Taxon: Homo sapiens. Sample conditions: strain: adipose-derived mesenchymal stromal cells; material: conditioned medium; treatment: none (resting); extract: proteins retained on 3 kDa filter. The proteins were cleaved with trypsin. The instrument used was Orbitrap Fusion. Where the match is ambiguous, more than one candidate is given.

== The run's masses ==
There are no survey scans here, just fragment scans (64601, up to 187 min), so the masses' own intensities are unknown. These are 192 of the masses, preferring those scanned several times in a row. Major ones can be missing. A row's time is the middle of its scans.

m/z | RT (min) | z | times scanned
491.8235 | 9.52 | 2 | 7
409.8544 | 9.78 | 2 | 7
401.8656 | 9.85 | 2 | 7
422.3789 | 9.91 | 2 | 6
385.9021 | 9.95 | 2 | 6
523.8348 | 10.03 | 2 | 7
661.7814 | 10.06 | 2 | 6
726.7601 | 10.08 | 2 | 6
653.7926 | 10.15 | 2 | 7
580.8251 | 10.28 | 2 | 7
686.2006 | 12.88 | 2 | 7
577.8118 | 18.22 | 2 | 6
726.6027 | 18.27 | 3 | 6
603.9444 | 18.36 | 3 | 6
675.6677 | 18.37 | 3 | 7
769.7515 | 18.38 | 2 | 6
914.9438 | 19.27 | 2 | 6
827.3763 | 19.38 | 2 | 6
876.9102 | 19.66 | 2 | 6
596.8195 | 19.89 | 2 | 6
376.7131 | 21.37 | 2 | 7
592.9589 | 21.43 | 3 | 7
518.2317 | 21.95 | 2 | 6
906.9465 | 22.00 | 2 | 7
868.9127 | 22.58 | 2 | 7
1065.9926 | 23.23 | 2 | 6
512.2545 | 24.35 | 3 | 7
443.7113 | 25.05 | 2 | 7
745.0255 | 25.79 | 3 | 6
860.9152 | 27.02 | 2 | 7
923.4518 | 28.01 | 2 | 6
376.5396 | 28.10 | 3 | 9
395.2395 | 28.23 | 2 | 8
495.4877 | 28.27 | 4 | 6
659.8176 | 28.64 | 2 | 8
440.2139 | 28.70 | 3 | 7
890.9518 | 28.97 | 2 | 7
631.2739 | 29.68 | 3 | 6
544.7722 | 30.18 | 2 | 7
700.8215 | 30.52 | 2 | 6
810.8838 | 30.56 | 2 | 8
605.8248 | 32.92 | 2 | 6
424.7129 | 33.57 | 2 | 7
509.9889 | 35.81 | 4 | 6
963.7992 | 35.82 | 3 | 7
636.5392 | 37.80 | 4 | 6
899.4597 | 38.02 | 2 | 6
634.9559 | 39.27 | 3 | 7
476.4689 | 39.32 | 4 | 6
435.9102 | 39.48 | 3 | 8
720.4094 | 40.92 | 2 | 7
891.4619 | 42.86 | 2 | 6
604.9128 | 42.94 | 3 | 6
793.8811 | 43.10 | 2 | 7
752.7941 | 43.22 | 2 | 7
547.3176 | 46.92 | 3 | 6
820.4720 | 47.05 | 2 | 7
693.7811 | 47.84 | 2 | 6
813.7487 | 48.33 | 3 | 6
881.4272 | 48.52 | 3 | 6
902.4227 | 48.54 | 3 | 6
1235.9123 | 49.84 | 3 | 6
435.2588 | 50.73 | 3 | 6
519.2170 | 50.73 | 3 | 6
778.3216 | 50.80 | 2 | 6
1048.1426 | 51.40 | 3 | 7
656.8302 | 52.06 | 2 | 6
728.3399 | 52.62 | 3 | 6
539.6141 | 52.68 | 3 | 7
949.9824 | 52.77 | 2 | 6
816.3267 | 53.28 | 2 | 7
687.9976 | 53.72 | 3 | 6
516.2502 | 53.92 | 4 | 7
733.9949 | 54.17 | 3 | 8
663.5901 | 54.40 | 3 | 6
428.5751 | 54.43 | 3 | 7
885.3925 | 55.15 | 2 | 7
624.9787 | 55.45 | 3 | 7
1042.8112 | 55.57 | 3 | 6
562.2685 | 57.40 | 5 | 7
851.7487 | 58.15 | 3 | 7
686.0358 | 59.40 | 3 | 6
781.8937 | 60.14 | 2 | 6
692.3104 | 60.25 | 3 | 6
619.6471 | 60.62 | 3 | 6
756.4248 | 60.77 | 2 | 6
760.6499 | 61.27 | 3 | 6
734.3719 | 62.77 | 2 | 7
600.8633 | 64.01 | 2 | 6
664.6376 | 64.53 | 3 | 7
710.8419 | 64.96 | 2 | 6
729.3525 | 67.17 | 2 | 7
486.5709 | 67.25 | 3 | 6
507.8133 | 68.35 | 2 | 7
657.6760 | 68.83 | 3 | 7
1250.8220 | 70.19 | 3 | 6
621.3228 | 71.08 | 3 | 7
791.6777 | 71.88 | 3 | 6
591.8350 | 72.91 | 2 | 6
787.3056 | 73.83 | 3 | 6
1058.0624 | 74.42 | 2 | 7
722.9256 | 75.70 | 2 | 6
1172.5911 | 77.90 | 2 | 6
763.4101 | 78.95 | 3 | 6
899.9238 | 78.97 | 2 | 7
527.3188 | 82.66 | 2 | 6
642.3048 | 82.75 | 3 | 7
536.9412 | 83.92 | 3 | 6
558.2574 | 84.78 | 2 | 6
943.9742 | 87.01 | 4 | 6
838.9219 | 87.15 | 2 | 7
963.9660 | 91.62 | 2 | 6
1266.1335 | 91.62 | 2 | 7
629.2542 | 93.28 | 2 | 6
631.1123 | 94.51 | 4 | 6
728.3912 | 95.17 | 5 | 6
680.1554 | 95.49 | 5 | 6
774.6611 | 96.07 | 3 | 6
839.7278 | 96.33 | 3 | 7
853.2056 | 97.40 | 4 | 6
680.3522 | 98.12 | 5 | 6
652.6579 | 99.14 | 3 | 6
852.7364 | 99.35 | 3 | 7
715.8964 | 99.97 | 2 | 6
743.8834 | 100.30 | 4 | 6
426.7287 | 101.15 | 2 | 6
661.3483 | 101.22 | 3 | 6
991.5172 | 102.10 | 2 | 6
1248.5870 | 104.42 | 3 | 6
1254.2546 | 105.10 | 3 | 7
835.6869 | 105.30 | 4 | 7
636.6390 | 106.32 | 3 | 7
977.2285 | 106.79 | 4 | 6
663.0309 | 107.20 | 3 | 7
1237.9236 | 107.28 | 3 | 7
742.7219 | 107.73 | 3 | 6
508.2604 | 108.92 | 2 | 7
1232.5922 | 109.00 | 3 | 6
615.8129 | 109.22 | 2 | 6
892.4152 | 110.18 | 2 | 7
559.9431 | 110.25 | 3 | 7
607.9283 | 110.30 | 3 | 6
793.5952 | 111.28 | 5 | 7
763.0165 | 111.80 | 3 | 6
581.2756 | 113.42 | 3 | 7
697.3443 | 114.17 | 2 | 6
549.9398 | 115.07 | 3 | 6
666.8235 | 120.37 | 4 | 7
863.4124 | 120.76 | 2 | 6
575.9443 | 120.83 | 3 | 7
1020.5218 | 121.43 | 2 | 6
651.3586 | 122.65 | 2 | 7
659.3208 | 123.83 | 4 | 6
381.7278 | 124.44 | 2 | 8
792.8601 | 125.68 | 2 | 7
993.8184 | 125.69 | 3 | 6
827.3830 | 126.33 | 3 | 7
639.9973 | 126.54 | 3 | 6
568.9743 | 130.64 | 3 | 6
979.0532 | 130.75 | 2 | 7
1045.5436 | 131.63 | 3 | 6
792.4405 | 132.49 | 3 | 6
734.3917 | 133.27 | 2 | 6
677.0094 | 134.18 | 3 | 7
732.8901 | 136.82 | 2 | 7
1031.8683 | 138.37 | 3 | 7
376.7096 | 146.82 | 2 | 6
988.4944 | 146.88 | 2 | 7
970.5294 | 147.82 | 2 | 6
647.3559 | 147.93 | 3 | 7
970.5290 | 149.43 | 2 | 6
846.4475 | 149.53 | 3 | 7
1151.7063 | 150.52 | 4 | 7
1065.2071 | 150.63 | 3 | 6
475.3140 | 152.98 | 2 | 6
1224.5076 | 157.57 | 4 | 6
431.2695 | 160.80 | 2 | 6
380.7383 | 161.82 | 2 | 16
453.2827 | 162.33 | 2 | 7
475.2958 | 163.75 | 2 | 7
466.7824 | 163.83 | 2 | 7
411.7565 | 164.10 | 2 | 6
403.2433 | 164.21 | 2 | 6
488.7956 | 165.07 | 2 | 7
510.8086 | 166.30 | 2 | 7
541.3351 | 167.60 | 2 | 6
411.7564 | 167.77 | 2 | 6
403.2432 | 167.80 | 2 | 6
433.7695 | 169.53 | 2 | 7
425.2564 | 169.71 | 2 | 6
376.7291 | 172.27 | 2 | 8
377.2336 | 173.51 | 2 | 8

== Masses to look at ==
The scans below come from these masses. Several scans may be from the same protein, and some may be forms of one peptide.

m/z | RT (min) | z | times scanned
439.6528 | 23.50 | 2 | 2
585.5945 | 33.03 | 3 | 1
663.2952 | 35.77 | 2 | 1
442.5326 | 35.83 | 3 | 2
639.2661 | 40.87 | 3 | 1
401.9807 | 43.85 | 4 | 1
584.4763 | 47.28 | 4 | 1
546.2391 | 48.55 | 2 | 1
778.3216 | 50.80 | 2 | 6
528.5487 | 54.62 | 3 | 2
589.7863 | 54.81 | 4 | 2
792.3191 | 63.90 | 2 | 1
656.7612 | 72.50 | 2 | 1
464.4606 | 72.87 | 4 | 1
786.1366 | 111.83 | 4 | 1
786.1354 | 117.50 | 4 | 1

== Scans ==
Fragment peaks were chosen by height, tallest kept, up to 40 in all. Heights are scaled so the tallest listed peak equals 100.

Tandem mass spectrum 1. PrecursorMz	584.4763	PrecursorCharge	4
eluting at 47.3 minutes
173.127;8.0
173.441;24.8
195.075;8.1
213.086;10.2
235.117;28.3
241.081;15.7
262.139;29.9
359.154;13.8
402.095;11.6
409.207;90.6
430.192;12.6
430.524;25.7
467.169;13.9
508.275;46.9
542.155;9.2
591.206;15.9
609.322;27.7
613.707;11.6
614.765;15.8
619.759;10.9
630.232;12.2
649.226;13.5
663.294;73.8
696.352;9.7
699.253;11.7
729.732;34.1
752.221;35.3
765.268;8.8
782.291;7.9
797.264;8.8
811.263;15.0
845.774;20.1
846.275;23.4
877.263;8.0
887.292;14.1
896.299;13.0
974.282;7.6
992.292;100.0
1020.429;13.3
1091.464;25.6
ID: EEC(cm)C(cm)AKDDPHAC(cm)YSTVFDK 99%
Source protein: Albumin (ALB, P02769, Bos taurus), a common contaminant
Peak assignments: 213.086 (DP internal) | 235.117 (PH internal) | 241.081 (b2-H2O+) | 262.139 (y2+) | 359.154 (KDD internal) | 402.095 (b3-H2O+) | 409.207 (y3+) | 430.192 (AKDD internal) | 467.169 (PHAC(cm) internal) | 508.275 (y4+) | 609.322 (y5+) | 613.707 (b10-H2O++) | 614.765 (y10++) | 630.232 (PHAC(cm)Y internal) | 649.226 (b11-H2O++) | 663.294 (y11++) | 696.352 (y6+) | 729.732 (b12-H2O++) | 811.263 (b13-H2O++) | 877.263 (b7-H2O+) | 992.292 (b8-H2O+) | 1020.429 (y8+) | 1091.464 (y9+)

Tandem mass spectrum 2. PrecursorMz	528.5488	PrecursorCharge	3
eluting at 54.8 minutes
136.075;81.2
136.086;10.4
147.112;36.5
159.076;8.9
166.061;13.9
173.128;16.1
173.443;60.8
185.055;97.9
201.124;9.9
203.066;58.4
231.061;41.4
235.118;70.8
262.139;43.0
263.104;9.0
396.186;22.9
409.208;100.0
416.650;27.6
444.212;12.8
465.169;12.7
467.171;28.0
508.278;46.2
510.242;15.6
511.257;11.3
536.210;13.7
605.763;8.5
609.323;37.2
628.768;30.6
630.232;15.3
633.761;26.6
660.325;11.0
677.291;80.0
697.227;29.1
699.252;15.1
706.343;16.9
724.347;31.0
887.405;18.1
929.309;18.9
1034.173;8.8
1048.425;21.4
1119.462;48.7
Compared with scan 1, this peptide measures about 751.25 Da lighter. Shared peaks include that scan's y2+, y3+, y4+ and y5+.
ID: DDPHAC(cm)YS(fo)TVFDK 80%; DDPHAC(cm)YST(fo)VFDK 10%
Source protein: Albumin (ALB, P02769, Bos taurus), a common contaminant
Peak assignments, assuming the first: 136.075 (imm. Y) | 147.112 (y1+) | 173.128 (TV-CO internal) | 201.124 (TV internal) | 203.066 (a2+) | 231.061 (b2+) | 235.118 (PH internal) | 262.139 (y2+) | 263.104 (FD internal) | 409.208 (y3+) | 444.212 (y7++) | 465.169 (b4+) | 467.171 (PHAC(cm) internal) | 508.278 (y4+) | 536.210 (b5+) | 609.323 (y5+) | 628.768 (y10++) | 630.232 (PHAC(cm)Y internal) | 677.291 (y11++) | 697.227 (b6+) | 706.343 (y6-H2O+) | 724.347 (y6+) | 887.405 (y7+) | 1048.425 (y8+) | 1119.462 (y9+)

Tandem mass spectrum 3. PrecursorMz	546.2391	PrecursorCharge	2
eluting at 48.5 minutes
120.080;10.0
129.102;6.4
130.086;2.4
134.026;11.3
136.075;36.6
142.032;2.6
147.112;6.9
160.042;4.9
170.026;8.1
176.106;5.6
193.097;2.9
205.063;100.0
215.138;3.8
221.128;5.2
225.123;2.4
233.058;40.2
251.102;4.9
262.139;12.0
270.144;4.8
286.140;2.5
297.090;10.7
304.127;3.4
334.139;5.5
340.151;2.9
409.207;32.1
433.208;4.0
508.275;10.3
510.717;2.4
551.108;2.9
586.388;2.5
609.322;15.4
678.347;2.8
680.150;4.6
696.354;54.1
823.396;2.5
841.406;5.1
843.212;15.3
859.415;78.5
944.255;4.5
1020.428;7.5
Relative to scan 1, this peptide measures about 1243.41 Da lighter. Recurring here: that scan's y2+, y3+, y4+, y5+, y6+ and y8+.
ID: AC(cm)YSTVFDK 99%
Source protein: Albumin (ALB, P02769, Bos taurus), a common contaminant
Peak assignments: 120.080 (imm. F) | 129.102 (y1-H2O+) | 130.086 (y1-NH3+) | 136.075 (imm. Y) | 147.112 (y1+) | 205.063 (a2+) | 233.058 (b2+) | 251.102 (YS internal) | 262.139 (y2+) | 409.207 (y3+) | 508.275 (y4+) | 510.717 (y8++) | 609.322 (y5+) | 678.347 (y6-H2O+) | 696.354 (y6+) | 841.406 (y7-H2O+) | 859.415 (y7+) | 1020.428 (y8+)

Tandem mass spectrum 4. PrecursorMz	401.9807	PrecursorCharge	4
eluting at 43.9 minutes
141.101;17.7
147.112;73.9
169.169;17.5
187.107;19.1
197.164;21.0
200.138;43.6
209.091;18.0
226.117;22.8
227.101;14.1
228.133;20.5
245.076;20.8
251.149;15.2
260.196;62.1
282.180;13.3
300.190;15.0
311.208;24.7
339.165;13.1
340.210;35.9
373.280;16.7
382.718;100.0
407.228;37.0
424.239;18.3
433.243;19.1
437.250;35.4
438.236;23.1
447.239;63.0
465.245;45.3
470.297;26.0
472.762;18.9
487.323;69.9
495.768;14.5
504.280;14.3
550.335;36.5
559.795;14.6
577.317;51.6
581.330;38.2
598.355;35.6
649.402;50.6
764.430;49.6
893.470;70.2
ID: LK(cm)HLVDEPQNLIK 70%
Source protein: Albumin (ALB, P02769, Bos taurus), a common contaminant, if the peptide is right
Peak assignments: 147.112 (y1+) | 200.138 (NL-CO internal) | 209.091 (EP-H2O internal) | 226.117 (PQ internal) | 227.101 (EP internal) | 228.133 (NL internal) | 245.076 (DE internal) | 251.149 (HL internal) | 260.196 (y2+) | 282.180 (b2-H2O+) | 300.190 (b2+) | 373.280 (y3+) | 382.718 (b6++) | 437.250 (b3+) | 438.236 (b7-H2O++) | 447.239 (b7++) | 465.245 (HLVD internal) | 470.297 (y4-NH3+) | 487.323 (y4+) | 495.768 (b8++) | 550.335 (b4+) | 559.795 (b9++) | 598.355 (y5-NH3+) | 649.402 (b5+) | 764.430 (b6+) | 893.470 (b7+)

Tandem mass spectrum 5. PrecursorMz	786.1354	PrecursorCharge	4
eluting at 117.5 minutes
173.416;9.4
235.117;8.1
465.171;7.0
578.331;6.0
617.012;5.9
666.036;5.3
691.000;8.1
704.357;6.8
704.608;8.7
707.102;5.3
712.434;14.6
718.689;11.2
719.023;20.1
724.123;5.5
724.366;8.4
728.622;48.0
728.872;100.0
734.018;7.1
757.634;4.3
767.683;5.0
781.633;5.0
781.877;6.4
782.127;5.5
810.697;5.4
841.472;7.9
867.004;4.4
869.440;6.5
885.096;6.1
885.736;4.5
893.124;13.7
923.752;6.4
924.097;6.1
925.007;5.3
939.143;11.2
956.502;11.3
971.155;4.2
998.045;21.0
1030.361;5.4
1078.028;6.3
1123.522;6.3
ID: DDPHAC(cm)YSTVFDK(cm)LKHLVDEPQNLIK 20%; DDPHAC(cm)YSTVFDKLK(cm)HLVDEPQNLIK 20%
Source protein: Albumin (ALB, P02769, Bos taurus), a common contaminant, if the peptide is right
Peak assignments, assuming the first: 465.171 (b4+) | 578.331 (y14+++) | 704.357 (y23++++) | 704.608 (y23++++ iso1) | 712.434 (y6+) | 728.622 (y24++++) | 728.872 (y24++++ iso1) | 767.683 (b19+++) | 781.633 (parent-H2O++++) | 781.877 (parent-NH3++++) | 782.127 (parent-NH3++++ iso1) | 810.697 (b20+++) | 841.472 (y7+) | 867.004 (y14++) | 869.440 (y21+++) | 885.736 (b22+++) | 893.124 (y22+++) | 923.752 (b23+++) | 956.502 (y8+) | 971.155 (y24+++) | 998.045 (y16++) | 1030.361 (b9-H2O+)

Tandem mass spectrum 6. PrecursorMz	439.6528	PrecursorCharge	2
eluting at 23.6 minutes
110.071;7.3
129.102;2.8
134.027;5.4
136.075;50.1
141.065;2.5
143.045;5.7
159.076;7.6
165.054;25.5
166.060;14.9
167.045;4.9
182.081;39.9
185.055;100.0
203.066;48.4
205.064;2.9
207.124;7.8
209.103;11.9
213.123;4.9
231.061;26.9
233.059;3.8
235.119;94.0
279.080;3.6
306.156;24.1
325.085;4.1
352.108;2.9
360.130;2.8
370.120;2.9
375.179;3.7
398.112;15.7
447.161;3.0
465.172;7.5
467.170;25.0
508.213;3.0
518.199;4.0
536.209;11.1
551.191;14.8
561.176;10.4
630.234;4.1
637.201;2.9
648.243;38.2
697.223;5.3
ID: DDPHAC(cm)Y 99%
Source protein: Albumin (ALB, P02769, Bos taurus), a common contaminant
Peak assignments: 110.071 (imm. H) | 136.075 (imm. Y) | 182.081 (y1+) | 203.066 (a2+) | 231.061 (b2+) | 306.156 (PHA internal) | 325.085 (y2-H2O+) | 370.120 (HAC(cm) internal) | 447.161 (b4-H2O+) | 465.172 (b4+) | 467.170 (PHAC(cm) internal) | 508.213 (a5+) | 518.199 (b5-H2O+) | 536.209 (b5+) | 551.191 (y4+) | 648.243 (y5+) | 697.223 (b6+)

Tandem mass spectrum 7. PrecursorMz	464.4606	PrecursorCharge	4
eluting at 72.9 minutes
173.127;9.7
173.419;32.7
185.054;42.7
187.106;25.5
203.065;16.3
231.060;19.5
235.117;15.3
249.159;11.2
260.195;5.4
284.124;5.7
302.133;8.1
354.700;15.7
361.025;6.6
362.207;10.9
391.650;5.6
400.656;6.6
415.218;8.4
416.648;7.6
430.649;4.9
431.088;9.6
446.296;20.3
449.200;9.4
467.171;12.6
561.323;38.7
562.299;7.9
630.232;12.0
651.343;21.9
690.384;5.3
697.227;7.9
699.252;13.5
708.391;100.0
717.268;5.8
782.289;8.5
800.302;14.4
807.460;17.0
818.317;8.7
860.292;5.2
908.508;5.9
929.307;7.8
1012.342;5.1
ID: DDPHAC(cm)YSTVFDK(cm)LK 75%
Source protein: Albumin (ALB, P02769, Bos taurus), a common contaminant, if the peptide is right
Peak assignments: 203.065 (a2+) | 231.060 (b2+) | 235.117 (PH internal) | 260.195 (y2+) | 302.133 (DK(cm) internal) | 354.700 (y5++) | 415.218 (DK(cm)L internal) | 430.649 (b7++) | 446.296 (y3+) | 449.200 (FDK(cm) internal) | 467.171 (PHAC(cm) internal) | 561.323 (y4+) | 630.232 (PHAC(cm)Y internal) | 690.384 (y5-H2O+) | 697.227 (b6+) | 708.391 (y5+) | 717.268 (PHAC(cm)YS internal) | 807.460 (y6+) | 860.292 (b7+) | 908.508 (y7+) | 929.307 (b8-H2O+)

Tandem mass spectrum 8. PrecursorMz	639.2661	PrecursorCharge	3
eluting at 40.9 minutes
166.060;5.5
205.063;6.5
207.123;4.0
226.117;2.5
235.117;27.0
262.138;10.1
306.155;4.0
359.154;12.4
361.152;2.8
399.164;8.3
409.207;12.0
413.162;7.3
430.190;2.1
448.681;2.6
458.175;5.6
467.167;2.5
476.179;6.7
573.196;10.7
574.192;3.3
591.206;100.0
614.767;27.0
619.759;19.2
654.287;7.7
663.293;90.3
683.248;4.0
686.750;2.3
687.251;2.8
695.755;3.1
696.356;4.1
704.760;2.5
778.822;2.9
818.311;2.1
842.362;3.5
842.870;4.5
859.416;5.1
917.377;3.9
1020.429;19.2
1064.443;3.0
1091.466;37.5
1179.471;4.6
Against scan 1, the neutral mass is about 419.10 Da lighter. Recurring here: scan 1's y2+, y3+, y6+, y8+, y9+, y10++ and y11++.
ID: C(cm)AKDDPHAC(cm)YSTVFDK 99%
Source protein: Albumin (ALB, P02769, Bos taurus), a common contaminant
Peak assignments: 205.063 (a2+) | 207.123 (PH-CO internal) | 235.117 (PH internal) | 262.138 (y2+) | 306.155 (PHA internal) | 359.154 (KDD internal) | 361.152 (b3+) | 409.207 (y3+) | 413.162 (b7++) | 430.190 (AKDD internal) | 448.681 (b8++) | 467.167 (PHAC(cm) internal) | 476.179 (b4+) | 573.196 (b5-H2O+) | 591.206 (b5+) | 614.767 (y10++) | 654.287 (y11-H2O++) | 663.293 (y11++) | 695.755 (b12-H2O++) | 696.356 (y6+) | 704.760 (b12++) | 842.362 (y14++) | 842.870 (y14++ iso1) | 859.416 (y7+) | 1020.429 (y8+) | 1091.466 (y9+)

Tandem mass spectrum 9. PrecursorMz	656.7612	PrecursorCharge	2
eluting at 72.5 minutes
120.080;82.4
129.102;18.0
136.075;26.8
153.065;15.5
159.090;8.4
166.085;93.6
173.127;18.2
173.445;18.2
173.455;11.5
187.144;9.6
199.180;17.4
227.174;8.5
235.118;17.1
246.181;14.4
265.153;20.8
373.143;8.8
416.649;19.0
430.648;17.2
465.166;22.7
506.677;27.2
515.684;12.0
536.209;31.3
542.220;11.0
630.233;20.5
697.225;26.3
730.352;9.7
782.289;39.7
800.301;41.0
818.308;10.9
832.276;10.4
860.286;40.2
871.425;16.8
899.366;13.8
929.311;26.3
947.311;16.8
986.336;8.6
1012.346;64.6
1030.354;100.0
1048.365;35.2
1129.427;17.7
Against scan 6, the neutral mass is about 434.22 Da heavier. Shared peaks include scan 6's b4+, b5+ and b6+.
ID: DDPHAC(cm)YSTVF 99%
Source protein: Albumin (ALB, P02769, Bos taurus), a common contaminant
Peak assignments: 120.080 (imm. F) | 136.075 (imm. Y) | 166.085 (y1+) | 235.118 (PH internal) | 265.153 (y2+) | 430.648 (b7++) | 465.166 (b4+) | 515.684 (b9-H2O++) | 536.209 (b5+) | 630.233 (PHAC(cm)Y internal) | 697.225 (b6+) | 860.286 (b7+) | 929.311 (b8-H2O+) | 947.311 (b8+) | 1030.354 (b9-H2O+) | 1048.365 (b9+) | 1129.427 (b10-H2O+)

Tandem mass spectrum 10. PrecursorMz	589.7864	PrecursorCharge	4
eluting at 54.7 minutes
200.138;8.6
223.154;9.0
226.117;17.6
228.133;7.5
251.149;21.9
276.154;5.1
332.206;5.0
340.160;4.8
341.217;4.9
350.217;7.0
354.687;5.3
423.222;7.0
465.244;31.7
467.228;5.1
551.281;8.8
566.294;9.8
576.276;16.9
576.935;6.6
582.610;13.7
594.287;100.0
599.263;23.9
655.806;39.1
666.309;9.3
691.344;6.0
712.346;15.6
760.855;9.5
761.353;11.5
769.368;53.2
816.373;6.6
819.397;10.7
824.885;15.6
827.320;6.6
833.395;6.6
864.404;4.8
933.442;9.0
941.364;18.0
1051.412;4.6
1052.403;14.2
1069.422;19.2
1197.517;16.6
ID: HLVDEPQNLIKQNC(cm)DQFEK 99%
Source protein: Albumin (ALB, P02769, Bos taurus), a common contaminant
Peak assignments: 200.138 (NL-CO internal) | 223.154 (a2+) | 226.117 (PQ internal) | 228.133 (NL internal) | 251.149 (b2+) | 276.154 (y2+) | 332.206 (b3-H2O+) | 340.160 (PQN internal) | 341.217 (NLI internal) | 350.217 (b3+) | 423.222 (y3+) | 465.244 (b4+) | 467.228 (b8++) | 551.281 (y4+) | 566.294 (a5+) | 576.276 (b5-H2O+) | 594.287 (b5+) | 599.263 (y9++) | 655.806 (y10++) | 666.309 (y5+) | 691.344 (b6+) | 712.346 (y11++) | 760.855 (y12-NH3++) | 761.353 (y12-NH3++ iso1) | 769.368 (y12++) | 819.397 (b7+) | 824.885 (y13-NH3++) | 827.320 (y6+) | 833.395 (y13++) | 933.442 (b8+) | 941.364 (y7+) | 1051.412 (y8-H2O+) | 1052.403 (y8-NH3+) | 1069.422 (y8+) | 1197.517 (y9+)

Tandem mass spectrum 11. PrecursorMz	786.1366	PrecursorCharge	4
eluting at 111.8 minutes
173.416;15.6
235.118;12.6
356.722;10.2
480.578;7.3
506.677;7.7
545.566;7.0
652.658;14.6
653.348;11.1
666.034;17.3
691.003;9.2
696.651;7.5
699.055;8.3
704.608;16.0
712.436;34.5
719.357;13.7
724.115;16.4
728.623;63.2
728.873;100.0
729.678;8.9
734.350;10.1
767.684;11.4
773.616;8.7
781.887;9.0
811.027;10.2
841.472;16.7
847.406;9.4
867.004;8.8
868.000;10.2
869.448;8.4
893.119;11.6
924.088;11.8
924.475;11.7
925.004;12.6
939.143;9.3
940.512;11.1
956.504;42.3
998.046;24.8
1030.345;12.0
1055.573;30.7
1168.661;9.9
ID: DDPHAC(cm)YSTVFDK(cm)LKHLVDEPQNLIK 20%; DDPHAC(cm)YSTVFDKLK(cm)HLVDEPQNLIK 20%
Source protein: Albumin (ALB, P02769, Bos taurus), a common contaminant, if the peptide is right
Peak assignments, assuming the first: 356.722 (y6++) | 712.436 (y6+) | 728.623 (y24++++) | 728.873 (y24++++ iso1) | 767.684 (b19+++) | 781.887 (parent-NH3++++) | 841.472 (y7+) | 867.004 (y14++) | 869.448 (y21+++) | 893.119 (y22+++) | 956.504 (y8+) | 998.046 (y16++) | 1030.345 (b9-H2O+) | 1055.573 (y9+) | 1168.661 (y10+)

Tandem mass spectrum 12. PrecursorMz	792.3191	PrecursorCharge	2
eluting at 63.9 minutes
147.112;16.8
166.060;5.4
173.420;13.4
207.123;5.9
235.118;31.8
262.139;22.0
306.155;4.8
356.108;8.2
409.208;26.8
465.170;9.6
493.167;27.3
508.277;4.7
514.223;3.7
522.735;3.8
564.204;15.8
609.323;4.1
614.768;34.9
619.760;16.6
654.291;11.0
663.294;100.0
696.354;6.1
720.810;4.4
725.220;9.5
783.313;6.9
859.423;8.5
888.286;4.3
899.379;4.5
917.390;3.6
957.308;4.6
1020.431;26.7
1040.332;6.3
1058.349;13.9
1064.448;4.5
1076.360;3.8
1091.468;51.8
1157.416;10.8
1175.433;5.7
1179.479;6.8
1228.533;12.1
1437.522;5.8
Relative to scan 8, the neutral mass is about 332.15 Da lighter. Shared peaks include that scan's y2+, y3+, y6+, y7+, y8+, y9+, y10++ and y11++.
ID: (fo)-DDPHAC(cm)YSTVFDK 85%
Source protein: Albumin (ALB, P02769, Bos taurus), a common contaminant
Peak assignments: 147.112 (y1+) | 207.123 (PH-CO internal) | 235.118 (PH internal) | 262.139 (y2+) | 306.155 (PHA internal) | 356.108 (b3+) | 409.208 (y3+) | 465.170 (a4+) | 493.167 (b4+) | 508.277 (y4+) | 564.204 (b5+) | 609.323 (y5+) | 614.768 (y10++) | 654.291 (y11-H2O++) | 663.294 (y11++) | 696.354 (y6+) | 720.810 (y12++) | 725.220 (b6+) | 783.313 (parent-H2O++) | 859.423 (y7+) | 888.286 (b7+) | 957.308 (b8-H2O+) | 1020.431 (y8+) | 1058.349 (b9-H2O+) | 1076.360 (b9+) | 1091.468 (y9+) | 1157.416 (b10-H2O+) | 1175.433 (b10+) | 1228.533 (y10+) | 1437.522 (b12+)

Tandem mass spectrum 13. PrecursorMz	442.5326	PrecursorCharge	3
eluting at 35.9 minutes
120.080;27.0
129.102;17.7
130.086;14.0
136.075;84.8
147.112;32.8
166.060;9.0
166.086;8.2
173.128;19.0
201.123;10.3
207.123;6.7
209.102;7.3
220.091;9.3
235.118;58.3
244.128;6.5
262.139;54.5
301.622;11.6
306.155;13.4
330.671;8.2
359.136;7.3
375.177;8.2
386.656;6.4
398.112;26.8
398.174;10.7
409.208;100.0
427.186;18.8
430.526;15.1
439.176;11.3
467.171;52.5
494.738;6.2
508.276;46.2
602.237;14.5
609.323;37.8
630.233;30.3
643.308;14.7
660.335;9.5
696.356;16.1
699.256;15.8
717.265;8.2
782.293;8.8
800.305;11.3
Relative to scan 3, this peptide measures about 234.11 Da heavier. The peaks in common include scan 3's y1+, y2+, y3+, y4+, y5+ and y6+. Shifted by that mass: scan 3's b2+ to 467.171 (b4+ here).
ID: PHAC(cm)YSTVFDK 99%
Source protein: Albumin (ALB, P02769, Bos taurus), a common contaminant
Peak assignments: 120.080 (imm. F) | 129.102 (y1-H2O+) | 130.086 (y1-NH3+) | 136.075 (imm. Y) | 147.112 (y1+) | 173.128 (TV-CO internal) | 201.123 (TV internal) | 207.123 (a2+) | 209.102 (HA internal) | 235.118 (b2+) | 244.128 (y2-H2O+) | 262.139 (y2+) | 306.155 (b3+) | 359.136 (b6++) | 409.208 (y3+) | 439.176 (a4+) | 467.171 (b4+) | 508.276 (y4+) | 602.237 (a5+) | 609.323 (y5+) | 630.233 (b5+) | 696.356 (y6+) | 699.256 (b6-H2O+) | 717.265 (b6+) | 800.305 (b7-H2O+)

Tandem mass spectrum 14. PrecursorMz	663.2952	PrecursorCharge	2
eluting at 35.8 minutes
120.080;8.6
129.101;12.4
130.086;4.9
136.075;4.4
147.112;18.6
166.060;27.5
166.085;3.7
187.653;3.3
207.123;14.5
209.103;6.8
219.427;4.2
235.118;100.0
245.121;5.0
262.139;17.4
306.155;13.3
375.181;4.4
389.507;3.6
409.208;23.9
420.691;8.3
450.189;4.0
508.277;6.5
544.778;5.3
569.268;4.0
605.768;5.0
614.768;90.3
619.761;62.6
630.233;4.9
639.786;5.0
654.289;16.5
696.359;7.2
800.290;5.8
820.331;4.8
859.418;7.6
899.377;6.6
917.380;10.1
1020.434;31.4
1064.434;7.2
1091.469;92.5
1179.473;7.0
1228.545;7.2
Same neutral mass as scan 13, at another charge and at about the same time. The peaks in common include that scan's b2+, b3+, b5+, y1+, y2+, y3+, y4+ and y6+.
ID: PHAC(cm)YSTVFDK 99%
Source protein: Albumin (ALB, P02769, Bos taurus), a common contaminant
Peak assignments: 120.080 (imm. F) | 129.101 (y1-H2O+) | 130.086 (y1-NH3+) | 136.075 (imm. Y) | 147.112 (y1+) | 207.123 (a2+) | 209.103 (HA internal) | 235.118 (b2+) | 262.139 (y2+) | 306.155 (b3+) | 409.208 (y3+) | 450.189 (b8-H2O++) | 508.277 (y4+) | 605.768 (y10-H2O++) | 614.768 (y10++) | 630.233 (b5+) | 654.289 (parent-H2O++) | 696.359 (y6+) | 859.418 (y7+) | 899.377 (b8-H2O+) | 917.380 (b8+) | 1020.434 (y8+) | 1091.469 (y9+) | 1179.473 (b10+)

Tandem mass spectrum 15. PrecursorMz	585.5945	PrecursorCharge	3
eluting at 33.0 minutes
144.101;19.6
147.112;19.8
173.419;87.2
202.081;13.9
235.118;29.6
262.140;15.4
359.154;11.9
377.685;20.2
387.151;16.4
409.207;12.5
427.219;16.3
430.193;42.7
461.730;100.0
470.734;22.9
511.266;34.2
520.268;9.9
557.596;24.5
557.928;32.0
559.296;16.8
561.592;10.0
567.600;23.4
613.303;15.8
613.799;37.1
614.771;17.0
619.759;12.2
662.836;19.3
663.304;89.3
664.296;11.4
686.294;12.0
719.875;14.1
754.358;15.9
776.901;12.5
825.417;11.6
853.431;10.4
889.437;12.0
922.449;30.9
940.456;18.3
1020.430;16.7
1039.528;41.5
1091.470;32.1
Against scan 8, the neutral mass is about 161.01 Da lighter. Recurring here: scan 8's y2+, y3+, y8+, y9+, y10++ and y11++. Shifted by that mass: scan 8's b5+ to 430.193 (b4+ here).
ID: AKDDPHAC(cm)YSTVFDK 99%
Source protein: Albumin (ALB, P02769, Bos taurus), a common contaminant
Peak assignments: 147.112 (y1+) | 262.140 (y2+) | 359.154 (KDD internal) | 409.207 (y3+) | 430.193 (b4+) | 614.771 (y10++) | 663.304 (y11++) | 664.296 (b6+) | 1020.430 (y8+) | 1091.470 (y9+)

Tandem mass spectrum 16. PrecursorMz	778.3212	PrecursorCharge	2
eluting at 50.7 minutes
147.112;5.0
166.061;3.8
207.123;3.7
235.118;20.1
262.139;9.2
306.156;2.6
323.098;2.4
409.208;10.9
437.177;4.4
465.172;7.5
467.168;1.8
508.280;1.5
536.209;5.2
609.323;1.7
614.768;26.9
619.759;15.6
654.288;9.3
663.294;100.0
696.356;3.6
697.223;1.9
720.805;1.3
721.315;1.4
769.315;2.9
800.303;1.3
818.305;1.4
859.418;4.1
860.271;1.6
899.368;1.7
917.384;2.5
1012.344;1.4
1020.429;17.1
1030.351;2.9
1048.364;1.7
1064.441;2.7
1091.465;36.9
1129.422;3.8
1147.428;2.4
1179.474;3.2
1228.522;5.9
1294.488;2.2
Compared with scan 12, this peptide measures about 28.00 Da lighter. The peaks in common include scan 12's y6+, y7+, y8+, y9+, y10+, y10++, y11++ and y12++. Shifted by that mass: scan 12's b4+ to 465.172, b5+ to 536.209, b6+ to 697.223, b9+ to 1048.364, b10+ to 1147.428.
ID: DDPHAC(cm)YSTVFDK 99%
Source protein: Albumin (ALB, P02769, Bos taurus), a common contaminant
Peak assignments: 147.112 (y1+) | 207.123 (PH-CO internal) | 235.118 (PH internal) | 262.139 (y2+) | 306.156 (PHA internal) | 409.208 (y3+) | 437.177 (a4+) | 465.172 (b4+) | 467.168 (PHAC(cm) internal) | 508.280 (y4+) | 536.209 (b5+) | 609.323 (y5+) | 614.768 (y10++) | 654.288 (y11-H2O++) | 663.294 (y11++) | 696.356 (y6+) | 697.223 (b6+) | 720.805 (y12++) | 769.315 (parent-H2O++) | 859.418 (y7+) | 1020.429 (y8+) | 1030.351 (b9-H2O+) | 1048.364 (b9+) | 1091.465 (y9+) | 1129.422 (b10-H2O+) | 1147.428 (b10+) | 1228.522 (y10+)

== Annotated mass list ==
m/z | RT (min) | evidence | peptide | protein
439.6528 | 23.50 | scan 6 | DDPHAC(cm)Y | ALB of Bos taurus, a contaminant
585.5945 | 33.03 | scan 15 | AKDDPHAC(cm)YSTVFDK | ALB of Bos taurus, a contaminant
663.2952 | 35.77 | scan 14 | PHAC(cm)YSTVFDK | ALB of Bos taurus, a contaminant
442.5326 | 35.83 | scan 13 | PHAC(cm)YSTVFDK | ALB of Bos taurus, a contaminant
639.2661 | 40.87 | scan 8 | C(cm)AKDDPHAC(cm)YSTVFDK | ALB of Bos taurus, a contaminant
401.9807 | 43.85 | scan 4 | LK(cm)HLVDEPQNLIK (uncertain) | ALB of Bos taurus, a contaminant, if the peptide is right
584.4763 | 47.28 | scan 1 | EEC(cm)C(cm)AKDDPHAC(cm)YSTVFDK | ALB of Bos taurus, a contaminant
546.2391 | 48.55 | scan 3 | AC(cm)YSTVFDK | ALB of Bos taurus, a contaminant
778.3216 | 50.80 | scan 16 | DDPHAC(cm)YSTVFDK | ALB of Bos taurus, a contaminant
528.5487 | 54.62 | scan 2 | DDPHAC(cm)YS(fo)TVFDK (site uncertain) | ALB of Bos taurus, a contaminant
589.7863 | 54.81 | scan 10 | HLVDEPQNLIKQNC(cm)DQFEK | ALB of Bos taurus, a contaminant
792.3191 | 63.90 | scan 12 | (fo)-DDPHAC(cm)YSTVFDK | ALB of Bos taurus, a contaminant
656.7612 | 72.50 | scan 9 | DDPHAC(cm)YSTVF | ALB of Bos taurus, a contaminant
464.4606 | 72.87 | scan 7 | DDPHAC(cm)YSTVFDK(cm)LK (uncertain) | ALB of Bos taurus, a contaminant, if the peptide is right
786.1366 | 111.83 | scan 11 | DDPHAC(cm)YSTVFDK(cm)LKHLVDEPQNLIK (only a guess) | ALB of Bos taurus, a contaminant, if the peptide is right
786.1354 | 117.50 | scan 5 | DDPHAC(cm)YSTVFDK(cm)LKHLVDEPQNLIK (only a guess) | ALB of Bos taurus, a contaminant, if the peptide is right

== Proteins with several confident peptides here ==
- Scans 1, 2, 3, 6, 8, 9, 10, 12, 13, 14, 15 and 16: 9 peptides of Albumin (ALB, P02769, Bos taurus), a common contaminant. These scans cover residues 381-399 and 402-420 of its 607 residues. Scans 4, 5, 7 and 11 may belong here too.